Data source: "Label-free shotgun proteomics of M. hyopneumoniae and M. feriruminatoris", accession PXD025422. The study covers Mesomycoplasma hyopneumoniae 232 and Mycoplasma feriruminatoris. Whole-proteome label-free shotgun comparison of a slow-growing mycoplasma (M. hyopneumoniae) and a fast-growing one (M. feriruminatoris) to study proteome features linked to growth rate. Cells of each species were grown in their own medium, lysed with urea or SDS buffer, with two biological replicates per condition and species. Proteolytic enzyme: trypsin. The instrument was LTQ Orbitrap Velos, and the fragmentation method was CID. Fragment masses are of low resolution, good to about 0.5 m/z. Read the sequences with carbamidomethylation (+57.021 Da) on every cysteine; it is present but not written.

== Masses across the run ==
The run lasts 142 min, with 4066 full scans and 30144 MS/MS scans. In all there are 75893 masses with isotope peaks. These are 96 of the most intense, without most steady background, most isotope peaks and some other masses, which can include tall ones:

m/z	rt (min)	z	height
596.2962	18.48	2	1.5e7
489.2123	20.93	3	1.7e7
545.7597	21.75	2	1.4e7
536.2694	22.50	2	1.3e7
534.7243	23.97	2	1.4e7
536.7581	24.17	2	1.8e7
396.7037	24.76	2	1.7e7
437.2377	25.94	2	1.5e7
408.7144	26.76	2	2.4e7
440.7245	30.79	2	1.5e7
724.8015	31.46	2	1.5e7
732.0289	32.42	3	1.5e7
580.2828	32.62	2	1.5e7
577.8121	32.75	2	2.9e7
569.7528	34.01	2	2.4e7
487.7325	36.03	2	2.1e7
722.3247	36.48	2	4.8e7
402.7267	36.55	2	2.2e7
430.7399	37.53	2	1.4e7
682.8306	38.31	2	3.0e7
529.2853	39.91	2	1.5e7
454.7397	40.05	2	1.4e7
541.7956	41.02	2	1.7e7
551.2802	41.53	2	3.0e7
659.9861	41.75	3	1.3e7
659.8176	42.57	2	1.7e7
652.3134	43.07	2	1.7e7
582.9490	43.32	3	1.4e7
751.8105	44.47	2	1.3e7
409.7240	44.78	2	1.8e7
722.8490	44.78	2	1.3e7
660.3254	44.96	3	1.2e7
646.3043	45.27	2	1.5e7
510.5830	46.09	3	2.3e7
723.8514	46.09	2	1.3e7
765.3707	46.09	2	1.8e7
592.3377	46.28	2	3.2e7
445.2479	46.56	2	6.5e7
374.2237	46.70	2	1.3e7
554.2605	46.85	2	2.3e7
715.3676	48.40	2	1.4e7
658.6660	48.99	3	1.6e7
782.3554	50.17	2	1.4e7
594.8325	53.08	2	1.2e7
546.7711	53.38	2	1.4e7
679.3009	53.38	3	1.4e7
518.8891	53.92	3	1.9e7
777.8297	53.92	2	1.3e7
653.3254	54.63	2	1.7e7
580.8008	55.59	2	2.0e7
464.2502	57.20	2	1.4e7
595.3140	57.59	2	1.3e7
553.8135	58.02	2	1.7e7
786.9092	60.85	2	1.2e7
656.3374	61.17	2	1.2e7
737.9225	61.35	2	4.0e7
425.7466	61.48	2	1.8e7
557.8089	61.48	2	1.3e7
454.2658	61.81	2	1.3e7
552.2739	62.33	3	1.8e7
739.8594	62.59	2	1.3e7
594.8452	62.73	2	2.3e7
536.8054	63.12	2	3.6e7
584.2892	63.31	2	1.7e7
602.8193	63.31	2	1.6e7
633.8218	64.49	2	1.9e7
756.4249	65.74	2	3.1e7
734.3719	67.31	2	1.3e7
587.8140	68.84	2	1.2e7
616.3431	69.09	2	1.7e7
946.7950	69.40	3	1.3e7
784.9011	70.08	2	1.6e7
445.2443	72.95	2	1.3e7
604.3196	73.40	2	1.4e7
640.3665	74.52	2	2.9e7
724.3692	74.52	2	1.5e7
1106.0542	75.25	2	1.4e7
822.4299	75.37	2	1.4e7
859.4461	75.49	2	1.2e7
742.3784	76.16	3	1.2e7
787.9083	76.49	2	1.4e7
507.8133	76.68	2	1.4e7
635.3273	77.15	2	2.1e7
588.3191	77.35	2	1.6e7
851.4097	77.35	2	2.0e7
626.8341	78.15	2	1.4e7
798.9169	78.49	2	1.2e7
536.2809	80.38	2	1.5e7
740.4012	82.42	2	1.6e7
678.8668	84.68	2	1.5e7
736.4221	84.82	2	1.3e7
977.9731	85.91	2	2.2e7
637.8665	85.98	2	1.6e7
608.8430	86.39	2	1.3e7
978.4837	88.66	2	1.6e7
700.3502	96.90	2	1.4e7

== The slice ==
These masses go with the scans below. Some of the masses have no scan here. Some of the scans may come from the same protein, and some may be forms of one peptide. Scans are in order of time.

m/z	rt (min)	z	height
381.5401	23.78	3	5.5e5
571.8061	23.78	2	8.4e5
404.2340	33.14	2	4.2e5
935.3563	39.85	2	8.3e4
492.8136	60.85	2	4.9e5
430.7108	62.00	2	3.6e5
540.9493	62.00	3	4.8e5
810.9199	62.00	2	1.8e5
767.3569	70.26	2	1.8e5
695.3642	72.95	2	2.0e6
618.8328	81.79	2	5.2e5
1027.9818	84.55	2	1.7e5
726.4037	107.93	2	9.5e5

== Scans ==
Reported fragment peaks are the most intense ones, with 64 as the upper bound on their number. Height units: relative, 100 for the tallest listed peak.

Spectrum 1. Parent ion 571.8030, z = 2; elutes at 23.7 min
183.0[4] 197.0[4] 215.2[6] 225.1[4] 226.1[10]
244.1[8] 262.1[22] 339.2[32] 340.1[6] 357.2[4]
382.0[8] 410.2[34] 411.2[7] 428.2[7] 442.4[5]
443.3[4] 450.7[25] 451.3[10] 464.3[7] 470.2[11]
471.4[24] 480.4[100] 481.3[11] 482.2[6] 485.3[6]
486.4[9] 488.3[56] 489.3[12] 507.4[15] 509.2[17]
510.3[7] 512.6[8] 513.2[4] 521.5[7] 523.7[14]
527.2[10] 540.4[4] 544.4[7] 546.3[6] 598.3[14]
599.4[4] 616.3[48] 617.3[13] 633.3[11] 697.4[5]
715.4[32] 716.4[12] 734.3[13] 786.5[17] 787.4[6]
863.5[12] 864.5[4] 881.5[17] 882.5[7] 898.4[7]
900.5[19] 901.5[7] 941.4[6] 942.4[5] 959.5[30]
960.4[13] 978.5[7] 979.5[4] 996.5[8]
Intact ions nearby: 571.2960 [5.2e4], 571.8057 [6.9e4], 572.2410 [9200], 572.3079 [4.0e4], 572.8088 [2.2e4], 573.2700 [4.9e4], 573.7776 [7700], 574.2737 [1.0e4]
Fragment ions: 262.1 y2, 488.3 y4, 616.3 y5, 715.4 y6, 786.5 y7, 900.5 y8, 450.7 y8++, 507.4 y9++, 357.2 b3, 428.2 b4, 527.2 b5, 881.5 b8, 244.1 y2-H2O, 470.2 y4-H2O, 598.3 y5-H2O, 697.4 y6-H2O, 225.1 b2-H2O, 226.1 b2-NH3, 339.2 b3-H2O, 410.2 b4-H2O, 509.2 b5-H2O, 863.5 b8-H2O, 978.5 b9-H2O, 215.2 a2, 489.3 y4 isotope, 617.3 y5 isotope, 716.4 y6 isotope, 787.4 y7 isotope, 901.5 y8 isotope
Suggested sequence: ELNAVKPEDK
ID confidence: fairly high
Other candidates: -
Protein: DAC domain-containing protein (mhp486, Q600G9, Mesomycoplasma hyopneumoniae)

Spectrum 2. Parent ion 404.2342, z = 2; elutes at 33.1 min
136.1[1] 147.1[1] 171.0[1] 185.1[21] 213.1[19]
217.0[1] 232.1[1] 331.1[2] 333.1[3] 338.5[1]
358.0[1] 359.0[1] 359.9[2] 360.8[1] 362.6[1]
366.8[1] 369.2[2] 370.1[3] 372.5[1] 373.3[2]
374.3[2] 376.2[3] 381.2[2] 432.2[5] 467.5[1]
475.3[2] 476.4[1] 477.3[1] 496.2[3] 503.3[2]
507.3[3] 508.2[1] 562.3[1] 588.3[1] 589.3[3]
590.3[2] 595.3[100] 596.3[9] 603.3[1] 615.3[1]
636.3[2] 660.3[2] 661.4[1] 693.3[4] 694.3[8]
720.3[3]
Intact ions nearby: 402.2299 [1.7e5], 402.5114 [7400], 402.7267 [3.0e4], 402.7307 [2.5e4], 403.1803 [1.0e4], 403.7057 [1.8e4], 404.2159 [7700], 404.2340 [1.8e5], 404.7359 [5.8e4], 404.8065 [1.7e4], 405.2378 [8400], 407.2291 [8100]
Fragment ions: 333.1 y3, 432.2 y4, 595.3 y5, 694.3 y6, 213.1 b2, 376.2 b3, 185.1 a2, 596.3 y5 isotope
Suggested sequence: IVYVADK
ID confidence: fairly high
Other candidates: -
Protein: Probable nicotinate-nucleotide adenylyltransferase (nadD, Q600I1, Mesomycoplasma hyopneumoniae)

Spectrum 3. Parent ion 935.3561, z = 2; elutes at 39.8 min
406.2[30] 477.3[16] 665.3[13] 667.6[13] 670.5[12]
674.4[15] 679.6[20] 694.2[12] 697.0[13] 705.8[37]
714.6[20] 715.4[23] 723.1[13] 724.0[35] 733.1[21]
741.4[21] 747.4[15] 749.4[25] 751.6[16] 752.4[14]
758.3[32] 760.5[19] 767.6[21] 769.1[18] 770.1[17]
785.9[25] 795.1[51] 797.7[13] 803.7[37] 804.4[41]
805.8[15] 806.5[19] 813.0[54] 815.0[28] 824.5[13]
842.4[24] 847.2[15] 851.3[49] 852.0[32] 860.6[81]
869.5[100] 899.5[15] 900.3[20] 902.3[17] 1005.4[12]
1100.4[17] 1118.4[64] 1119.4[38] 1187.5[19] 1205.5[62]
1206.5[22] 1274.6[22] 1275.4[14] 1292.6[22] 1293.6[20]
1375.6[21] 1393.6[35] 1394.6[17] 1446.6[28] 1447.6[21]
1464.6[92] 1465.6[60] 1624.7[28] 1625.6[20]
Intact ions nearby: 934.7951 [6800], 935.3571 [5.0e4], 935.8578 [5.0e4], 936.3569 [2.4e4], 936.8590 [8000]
Fragment ions: 406.2 y3, 477.3 y4, 665.3 y6, 752.4 y7, 902.3 b7, 1118.4 b9, 1205.5 b10, 1292.6 b11, 1393.6 b12, 1464.6 b13, 1624.7 b14, 813.0 b14++, 869.5 b15++, 747.4 b6-H2O, 1100.4 b9-H2O, 1187.5 b10-H2O, 1274.6 b11-H2O, 1375.6 b12-H2O, 1446.6 b13-H2O, 1119.4 b9 isotope, 1206.5 b10 isotope, 1275.4 b11-H2O isotope, 1293.6 b11 isotope, 1394.6 b12 isotope, 1447.6 b13-H2O isotope, 1465.6 b13 isotope, 1625.6 b14 isotope
Suggested sequence: SLDECCHSESSTACLN
ID confidence: high
Other candidates: -

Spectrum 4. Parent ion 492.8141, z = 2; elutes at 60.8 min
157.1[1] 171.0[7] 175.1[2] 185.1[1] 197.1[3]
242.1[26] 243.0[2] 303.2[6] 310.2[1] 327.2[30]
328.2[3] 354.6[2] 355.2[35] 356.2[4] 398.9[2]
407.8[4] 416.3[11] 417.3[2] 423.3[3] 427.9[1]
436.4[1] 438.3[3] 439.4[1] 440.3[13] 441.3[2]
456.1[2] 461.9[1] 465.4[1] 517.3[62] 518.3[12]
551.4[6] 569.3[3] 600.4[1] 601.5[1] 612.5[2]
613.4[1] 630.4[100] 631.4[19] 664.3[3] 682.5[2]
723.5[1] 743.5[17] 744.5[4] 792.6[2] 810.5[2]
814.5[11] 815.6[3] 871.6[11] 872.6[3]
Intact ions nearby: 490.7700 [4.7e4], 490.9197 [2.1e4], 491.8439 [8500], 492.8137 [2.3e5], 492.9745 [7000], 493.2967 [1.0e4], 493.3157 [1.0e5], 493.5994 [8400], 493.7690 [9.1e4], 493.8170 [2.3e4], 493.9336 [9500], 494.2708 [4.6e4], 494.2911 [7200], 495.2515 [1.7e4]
Fragment ions: 175.1 y1, 303.2 y2, 416.3 y3, 517.3 y4, 630.4 y5, 743.5 y6, 814.5 y7, 407.8 y7++, 871.6 y8, 171.0 b2, 242.1 b3, 355.2 b4, 569.3 b6, 682.5 b7, 810.5 b8, 612.5 y5-H2O, 551.4 b6-H2O, 327.2 a4, 440.3 a5, 356.2 b4 isotope, 417.3 y3 isotope, 518.3 y4 isotope, 631.4 y5 isotope, 744.5 y6 isotope, 815.6 y7 isotope, 872.6 y8 isotope
Suggested sequence: IGAIITIQR
ID confidence: high
Other candidates: -
Protein: DAC domain-containing protein (mhp486, Q600G9, Mesomycoplasma hyopneumoniae)

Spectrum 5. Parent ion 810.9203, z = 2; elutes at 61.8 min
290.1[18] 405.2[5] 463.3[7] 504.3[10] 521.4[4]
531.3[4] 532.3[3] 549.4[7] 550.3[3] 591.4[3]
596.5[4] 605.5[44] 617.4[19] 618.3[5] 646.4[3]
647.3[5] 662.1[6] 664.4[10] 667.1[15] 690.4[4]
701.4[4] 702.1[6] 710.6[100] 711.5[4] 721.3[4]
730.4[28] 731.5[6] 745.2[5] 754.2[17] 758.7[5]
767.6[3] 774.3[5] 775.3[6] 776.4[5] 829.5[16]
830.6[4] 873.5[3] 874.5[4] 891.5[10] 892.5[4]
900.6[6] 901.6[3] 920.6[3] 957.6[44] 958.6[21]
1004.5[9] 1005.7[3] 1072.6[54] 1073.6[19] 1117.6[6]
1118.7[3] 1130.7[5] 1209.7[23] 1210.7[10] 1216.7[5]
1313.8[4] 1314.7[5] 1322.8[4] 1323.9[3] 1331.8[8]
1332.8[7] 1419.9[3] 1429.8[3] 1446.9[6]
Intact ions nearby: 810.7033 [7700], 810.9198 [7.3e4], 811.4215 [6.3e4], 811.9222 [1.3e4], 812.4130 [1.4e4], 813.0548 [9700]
Fragment ions: 290.1 y2, 405.2 y3, 504.3 y4, 617.4 y5, 730.4 y6, 829.5 y7, 900.6 y8, 957.6 y9, 1072.6 y10, 1209.7 y11, 605.5 y11++, 1322.8 y12, 662.1 y12++, 1419.9 y13, 710.6 y13++, 754.2 y14++, 549.4 b5, 664.4 b6, 721.3 b7, 891.5 b9, 1004.5 b10, 1117.6 b11, 1216.7 b12, 1331.8 b13, 1446.9 b14, 531.3 b5-H2O, 646.4 b6-H2O, 647.3 b6-NH3, 775.3 b8-NH3, 873.5 b9-H2O, 874.5 b9-NH3, 1313.8 b13-H2O, 1314.7 b13-NH3, 1429.8 b14-NH3, 521.4 a5, 618.3 y5 isotope, 731.5 y6 isotope, 830.6 y7 isotope, 892.5 b9 isotope, 901.6 y8 isotope, 958.6 y9 isotope, 1073.6 y10 isotope, 1118.7 b11 isotope, 1210.7 y11 isotope, 1323.9 y12 isotope, 1332.8 b13 isotope
Suggested sequence: NSPLHDGAVIIVDDR
ID confidence: high
Other candidates: -
Protein: DAC domain-containing protein (mhp486, Q600G9, Mesomycoplasma hyopneumoniae)

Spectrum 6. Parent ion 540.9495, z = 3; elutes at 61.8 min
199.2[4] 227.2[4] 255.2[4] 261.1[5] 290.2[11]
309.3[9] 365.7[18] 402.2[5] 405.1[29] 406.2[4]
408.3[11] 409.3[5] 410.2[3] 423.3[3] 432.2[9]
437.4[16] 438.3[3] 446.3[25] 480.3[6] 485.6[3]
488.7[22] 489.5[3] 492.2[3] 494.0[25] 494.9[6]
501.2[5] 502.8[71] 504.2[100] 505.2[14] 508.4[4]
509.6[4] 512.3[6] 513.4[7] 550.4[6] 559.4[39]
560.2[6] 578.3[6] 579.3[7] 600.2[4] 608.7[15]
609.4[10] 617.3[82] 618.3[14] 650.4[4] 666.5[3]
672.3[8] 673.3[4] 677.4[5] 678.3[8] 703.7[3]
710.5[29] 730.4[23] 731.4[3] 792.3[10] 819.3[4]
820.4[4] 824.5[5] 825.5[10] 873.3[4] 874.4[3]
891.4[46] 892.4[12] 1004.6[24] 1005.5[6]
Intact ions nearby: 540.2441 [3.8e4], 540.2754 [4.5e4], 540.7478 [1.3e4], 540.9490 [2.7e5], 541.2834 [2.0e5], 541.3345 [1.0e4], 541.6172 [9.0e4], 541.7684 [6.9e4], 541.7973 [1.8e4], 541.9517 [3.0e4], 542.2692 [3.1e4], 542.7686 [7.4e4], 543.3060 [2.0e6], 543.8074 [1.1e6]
The same neutral mass as scan 5, at another charge and at about the same time. The peaks in common include that scan's b9, b10, y2, y3, y4, y5, y6 and y13++.
Fragment ions: 290.2 y2, 405.1 y3, 504.2 y4, 617.3 y5, 309.3 y5++, 730.4 y6, 365.7 y6++, 710.5 y13++, 792.3 b8, 891.4 b9, 446.3 b9++, 1004.6 b10, 502.8 b10++, 559.4 b11++, 608.7 b12++, 666.5 b13++, 437.4 b9-H2O++, 505.2 y4 isotope, 618.3 y5 isotope, 731.4 y6 isotope, 892.4 b9 isotope, 1005.5 b10 isotope
Suggested sequence: NSPLHDGAVIIVDDR
ID confidence: high
Other candidates: -
Protein: DAC domain-containing protein (mhp486, Q600G9, Mesomycoplasma hyopneumoniae)

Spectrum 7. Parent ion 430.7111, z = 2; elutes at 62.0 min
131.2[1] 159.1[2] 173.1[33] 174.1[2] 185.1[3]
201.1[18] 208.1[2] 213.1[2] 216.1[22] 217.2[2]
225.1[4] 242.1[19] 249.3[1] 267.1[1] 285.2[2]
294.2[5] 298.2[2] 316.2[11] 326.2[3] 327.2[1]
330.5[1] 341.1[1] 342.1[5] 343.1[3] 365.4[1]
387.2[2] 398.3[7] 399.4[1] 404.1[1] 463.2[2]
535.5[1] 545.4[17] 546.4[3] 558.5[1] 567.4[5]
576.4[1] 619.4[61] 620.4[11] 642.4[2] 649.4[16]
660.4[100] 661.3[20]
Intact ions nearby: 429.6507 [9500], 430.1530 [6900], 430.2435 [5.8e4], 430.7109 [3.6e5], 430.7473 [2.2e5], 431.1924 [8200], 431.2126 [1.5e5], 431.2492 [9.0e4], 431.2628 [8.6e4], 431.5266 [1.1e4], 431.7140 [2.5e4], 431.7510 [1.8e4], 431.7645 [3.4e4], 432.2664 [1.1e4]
Fragment ions: no assignments
Suggested sequence: no peptide assigned

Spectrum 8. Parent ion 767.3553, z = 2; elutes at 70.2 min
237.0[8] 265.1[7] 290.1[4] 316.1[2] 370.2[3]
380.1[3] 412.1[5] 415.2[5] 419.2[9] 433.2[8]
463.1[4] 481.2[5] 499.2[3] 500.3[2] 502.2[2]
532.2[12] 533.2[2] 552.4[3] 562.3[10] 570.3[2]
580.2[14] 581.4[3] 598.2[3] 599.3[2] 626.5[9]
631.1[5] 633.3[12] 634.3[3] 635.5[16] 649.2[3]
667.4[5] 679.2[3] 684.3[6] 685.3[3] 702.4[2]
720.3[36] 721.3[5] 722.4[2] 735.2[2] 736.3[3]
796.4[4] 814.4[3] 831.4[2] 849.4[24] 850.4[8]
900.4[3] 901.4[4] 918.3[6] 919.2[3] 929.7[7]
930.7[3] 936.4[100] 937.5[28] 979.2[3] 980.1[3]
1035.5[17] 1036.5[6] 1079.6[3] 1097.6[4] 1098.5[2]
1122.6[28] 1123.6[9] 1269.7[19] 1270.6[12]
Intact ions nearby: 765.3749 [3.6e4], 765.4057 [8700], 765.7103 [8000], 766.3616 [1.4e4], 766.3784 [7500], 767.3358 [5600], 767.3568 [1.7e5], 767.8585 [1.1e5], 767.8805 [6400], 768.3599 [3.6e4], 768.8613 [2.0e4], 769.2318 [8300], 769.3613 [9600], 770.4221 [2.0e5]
Fragment ions: 290.1 y2, 419.2 y3, 532.2 y4, 633.3 y5, 720.3 y6, 849.4 y7, 936.4 y8, 1035.5 y9, 1122.6 y10, 1269.7 y11, 635.5 y11++, 265.1 b2, 412.1 b3, 499.2 b4, 598.2 b5, 814.4 b7, 901.4 b8, 702.4 y6-H2O, 831.4 y7-H2O, 918.3 y8-H2O, 626.5 y11-H2O++, 481.2 b4-H2O, 580.2 b5-H2O, 667.4 b6-H2O, 796.4 b7-H2O, 1097.6 b10-H2O, 237.0 a2, 570.3 a5, 533.2 y4 isotope, 581.4 b5-H2O isotope, 634.3 y5 isotope, 721.3 y6 isotope, 850.4 y7 isotope, 919.2 y8-H2O isotope, 937.5 y8 isotope, 1036.5 y9 isotope, 1098.5 b10-H2O isotope, 1123.6 y10 isotope, 1270.6 y11 isotope
Suggested sequence: TYFSVSESTLEDR
ID confidence: high
Other candidates: -
Protein: DAC domain-containing protein (mhp486, Q600G9, Mesomycoplasma hyopneumoniae)

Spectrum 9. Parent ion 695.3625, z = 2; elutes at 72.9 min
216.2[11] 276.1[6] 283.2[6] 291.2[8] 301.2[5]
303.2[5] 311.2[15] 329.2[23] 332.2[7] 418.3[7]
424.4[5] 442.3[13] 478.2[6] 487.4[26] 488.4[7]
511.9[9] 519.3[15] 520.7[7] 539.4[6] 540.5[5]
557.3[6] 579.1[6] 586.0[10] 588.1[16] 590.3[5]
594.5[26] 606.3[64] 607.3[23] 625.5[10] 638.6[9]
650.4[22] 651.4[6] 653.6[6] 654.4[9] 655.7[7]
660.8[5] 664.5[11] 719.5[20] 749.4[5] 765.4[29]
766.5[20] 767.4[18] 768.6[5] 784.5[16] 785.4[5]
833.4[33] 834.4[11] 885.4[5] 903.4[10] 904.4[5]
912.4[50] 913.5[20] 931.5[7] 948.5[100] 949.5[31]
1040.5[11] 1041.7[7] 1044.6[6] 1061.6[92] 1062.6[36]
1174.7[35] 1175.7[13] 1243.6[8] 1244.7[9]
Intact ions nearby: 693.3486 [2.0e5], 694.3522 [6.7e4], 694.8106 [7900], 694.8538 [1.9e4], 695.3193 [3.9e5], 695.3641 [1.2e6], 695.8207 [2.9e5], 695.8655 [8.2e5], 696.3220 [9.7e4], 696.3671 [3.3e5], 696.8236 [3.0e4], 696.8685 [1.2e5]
Fragment ions: 303.2 y3, 418.3 y4, 519.3 y5, 606.3 y6, 719.5 y7, 833.4 y8, 948.5 y9, 1061.6 y10, 1174.7 y11, 588.1 y11++, 638.6 y12++, 216.2 b2, 329.2 b3, 442.3 b4, 557.3 b5, 784.5 b7, 1243.6 b12, 931.5 y9-NH3, 1044.6 y10-NH3, 311.2 b3-H2O, 424.4 b4-H2O, 539.4 b5-H2O, 654.4 b6-NH3, 301.2 a3, 607.3 y6 isotope, 785.4 b7 isotope, 834.4 y8 isotope, 949.5 y9 isotope, 1062.6 y10 isotope, 1175.7 y11 isotope
Suggested sequence: NTLLDNLSTDGVK
ID confidence: high
Other candidates: -
Protein: DAC domain-containing protein (mhp486, Q600G9, Mesomycoplasma hyopneumoniae)

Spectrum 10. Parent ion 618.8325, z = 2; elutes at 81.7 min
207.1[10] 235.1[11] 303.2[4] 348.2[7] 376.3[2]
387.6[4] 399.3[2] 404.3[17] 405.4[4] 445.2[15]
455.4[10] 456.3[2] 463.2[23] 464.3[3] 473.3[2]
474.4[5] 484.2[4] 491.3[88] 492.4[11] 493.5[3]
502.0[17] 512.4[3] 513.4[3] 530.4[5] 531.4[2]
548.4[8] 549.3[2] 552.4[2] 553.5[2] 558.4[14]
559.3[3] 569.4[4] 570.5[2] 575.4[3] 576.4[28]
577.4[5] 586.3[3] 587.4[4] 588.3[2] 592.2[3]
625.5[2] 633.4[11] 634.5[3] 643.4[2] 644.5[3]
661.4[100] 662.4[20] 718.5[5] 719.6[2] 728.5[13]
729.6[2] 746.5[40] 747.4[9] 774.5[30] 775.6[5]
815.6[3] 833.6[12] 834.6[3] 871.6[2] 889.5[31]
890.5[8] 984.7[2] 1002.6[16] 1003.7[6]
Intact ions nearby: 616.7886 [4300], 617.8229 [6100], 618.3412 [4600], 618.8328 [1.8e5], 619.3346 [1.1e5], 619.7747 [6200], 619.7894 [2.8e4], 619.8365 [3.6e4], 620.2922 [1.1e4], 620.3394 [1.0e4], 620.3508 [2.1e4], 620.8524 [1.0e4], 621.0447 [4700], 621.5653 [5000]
Fragment ions: 303.2 y2, 404.3 y3, 491.3 y4, 661.4 y6, 774.5 y7, 889.5 y8, 1002.6 y9, 502.0 y9++, 575.4 y10++, 235.1 b2, 348.2 b3, 463.2 b4, 576.4 b5, 633.4 b6, 746.5 b7, 833.6 b8, 473.3 y4-H2O, 586.3 y5-H2O, 587.4 y5-NH3, 643.4 y6-H2O, 644.5 y6-NH3, 445.2 b4-H2O, 558.4 b5-H2O, 728.5 b7-H2O, 207.1 a2, 548.4 a5, 718.5 a7, 405.4 y3 isotope, 464.3 b4 isotope, 492.4 y4 isotope, 559.3 b5-H2O isotope, 577.4 b5 isotope, 588.3 y5-NH3 isotope, 634.5 b6 isotope, 662.4 y6 isotope, 729.6 b7-H2O isotope, 747.4 b7 isotope, 775.6 y7 isotope, 834.6 b8 isotope, 890.5 y8 isotope, 1003.7 y9 isotope
Suggested sequence: SFLDLGISTQR
ID confidence: high
Other candidates: -
Protein: DAC domain-containing protein (mhp486, Q600G9, Mesomycoplasma hyopneumoniae)

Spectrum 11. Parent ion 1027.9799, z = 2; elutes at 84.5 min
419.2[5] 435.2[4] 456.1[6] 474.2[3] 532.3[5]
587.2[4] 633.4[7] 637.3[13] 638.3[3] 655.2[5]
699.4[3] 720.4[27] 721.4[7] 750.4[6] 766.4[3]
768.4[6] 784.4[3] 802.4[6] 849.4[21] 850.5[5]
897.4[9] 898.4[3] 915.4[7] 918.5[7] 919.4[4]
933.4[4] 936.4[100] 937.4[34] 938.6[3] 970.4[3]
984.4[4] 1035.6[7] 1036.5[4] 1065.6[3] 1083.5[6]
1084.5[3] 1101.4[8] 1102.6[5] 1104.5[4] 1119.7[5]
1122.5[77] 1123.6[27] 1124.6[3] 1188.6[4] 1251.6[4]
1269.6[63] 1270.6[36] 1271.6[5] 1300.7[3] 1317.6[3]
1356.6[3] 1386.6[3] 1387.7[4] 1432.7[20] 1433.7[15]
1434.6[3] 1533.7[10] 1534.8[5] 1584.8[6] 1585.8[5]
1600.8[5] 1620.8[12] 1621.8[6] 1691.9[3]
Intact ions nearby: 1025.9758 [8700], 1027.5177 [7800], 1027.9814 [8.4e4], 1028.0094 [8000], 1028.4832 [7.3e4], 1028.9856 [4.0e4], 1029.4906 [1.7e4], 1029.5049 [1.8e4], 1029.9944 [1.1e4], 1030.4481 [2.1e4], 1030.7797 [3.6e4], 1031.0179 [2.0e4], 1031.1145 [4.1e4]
Relative to scan 8, the neutral mass is about 521.25 Da heavier. Recurring here: that scan's y4, y5, y6, y7, y8, y9, y10 and y11. Moved by the same mass: that scan's b3 to 933.4 (b8 here), b5 to 1119.7 (b10 here).
Fragment ions: 419.2 y3, 532.3 y4, 633.4 y5, 720.4 y6, 849.4 y7, 936.4 y8, 1035.6 y9, 1122.5 y10, 1269.6 y11, 1432.7 y12, 1533.7 y13, 1620.8 y14, 1691.9 y15, 435.2 b4, 933.4 b8, 1119.7 b10, 918.5 y8-H2O, 1104.5 y10-H2O, 1251.6 y11-H2O, 768.4 b7-H2O, 915.4 b8-H2O, 1188.6 b11-H2O, 1317.6 b12-H2O, 721.4 y6 isotope, 850.5 y7 isotope, 937.4 y8 isotope, 1036.5 y9 isotope, 1123.6 y10 isotope, 1270.6 y11 isotope, 1433.7 y12 isotope, 1534.8 y13 isotope, 1621.8 y14 isotope
Suggested sequence: ISYASTYFSVSESTLEDR
ID confidence: high
Other candidates: -
Protein: DAC domain-containing protein (mhp486, Q600G9, Mesomycoplasma hyopneumoniae)

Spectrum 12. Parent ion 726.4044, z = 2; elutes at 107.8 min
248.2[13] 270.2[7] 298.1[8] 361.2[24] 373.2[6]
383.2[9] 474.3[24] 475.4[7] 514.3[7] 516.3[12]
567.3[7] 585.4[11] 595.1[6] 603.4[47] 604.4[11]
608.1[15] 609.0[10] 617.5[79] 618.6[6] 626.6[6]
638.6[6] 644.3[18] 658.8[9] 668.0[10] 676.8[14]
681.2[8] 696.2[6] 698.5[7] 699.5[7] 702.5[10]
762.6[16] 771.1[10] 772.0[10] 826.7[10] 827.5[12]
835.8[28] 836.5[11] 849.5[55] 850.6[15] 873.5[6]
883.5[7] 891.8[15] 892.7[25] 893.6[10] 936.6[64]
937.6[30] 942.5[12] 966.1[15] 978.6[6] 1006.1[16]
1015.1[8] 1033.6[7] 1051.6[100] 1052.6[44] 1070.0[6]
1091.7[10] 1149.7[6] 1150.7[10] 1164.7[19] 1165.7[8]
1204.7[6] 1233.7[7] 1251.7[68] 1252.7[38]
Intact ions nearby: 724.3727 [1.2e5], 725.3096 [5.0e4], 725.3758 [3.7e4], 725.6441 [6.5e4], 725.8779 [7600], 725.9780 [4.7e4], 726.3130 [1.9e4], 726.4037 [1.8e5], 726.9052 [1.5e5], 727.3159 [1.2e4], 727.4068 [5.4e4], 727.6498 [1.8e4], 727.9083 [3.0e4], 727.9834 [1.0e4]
Fragment ions: 248.2 y2, 361.2 y3, 474.3 y4, 603.4 y5, 702.5 y6, 849.5 y7, 936.6 y8, 1051.6 y9, 1164.7 y10, 1251.7 y11, 626.6 y11++, 676.8 y12++, 516.3 b5, 978.6 b9, 1091.7 b10, 1204.7 b11, 1033.6 y9-H2O, 1233.7 y11-H2O, 617.5 y11-H2O++, 270.2 b3-H2O, 383.2 b4-H2O, 373.2 a4, 585.4 y5-H2O or b6-H2O, 475.4 y4 isotope, 604.4 y5 isotope, 850.6 y7 isotope, 937.6 y8 isotope, 1052.6 y9 isotope, 1165.7 y10 isotope, 1252.7 y11 isotope
Suggested sequence: VTSLDSFVEILTK
ID confidence: high
Other candidates: -
Protein: DAC domain-containing protein (mhp486, Q600G9, Mesomycoplasma hyopneumoniae)

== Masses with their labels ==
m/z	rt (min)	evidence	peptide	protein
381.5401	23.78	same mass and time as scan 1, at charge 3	ELNAVKPEDK	mhp486
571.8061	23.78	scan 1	ELNAVKPEDK	mhp486
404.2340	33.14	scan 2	IVYVADK	nadD
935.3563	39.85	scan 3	SLDECCHSESSTACLN	-
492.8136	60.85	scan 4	IGAIITIQR	mhp486
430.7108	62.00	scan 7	unknown	-
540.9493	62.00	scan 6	NSPLHDGAVIIVDDR	mhp486
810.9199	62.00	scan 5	NSPLHDGAVIIVDDR	mhp486
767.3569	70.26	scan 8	TYFSVSESTLEDR	mhp486
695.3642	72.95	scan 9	NTLLDNLSTDGVK	mhp486
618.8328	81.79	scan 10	SFLDLGISTQR	mhp486
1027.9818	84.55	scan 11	ISYASTYFSVSESTLEDR	mhp486
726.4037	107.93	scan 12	VTSLDSFVEILTK	mhp486

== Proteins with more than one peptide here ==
- Scans 1, 4, 5, 6, 8, 9, 10, 11 and 12: 8 peptides of DAC domain-containing protein (mhp486, Q600G9, Mesomycoplasma hyopneumoniae). These scans cover residues 41-51, 69-90, 107-139 and 179-201 of its 202 residues.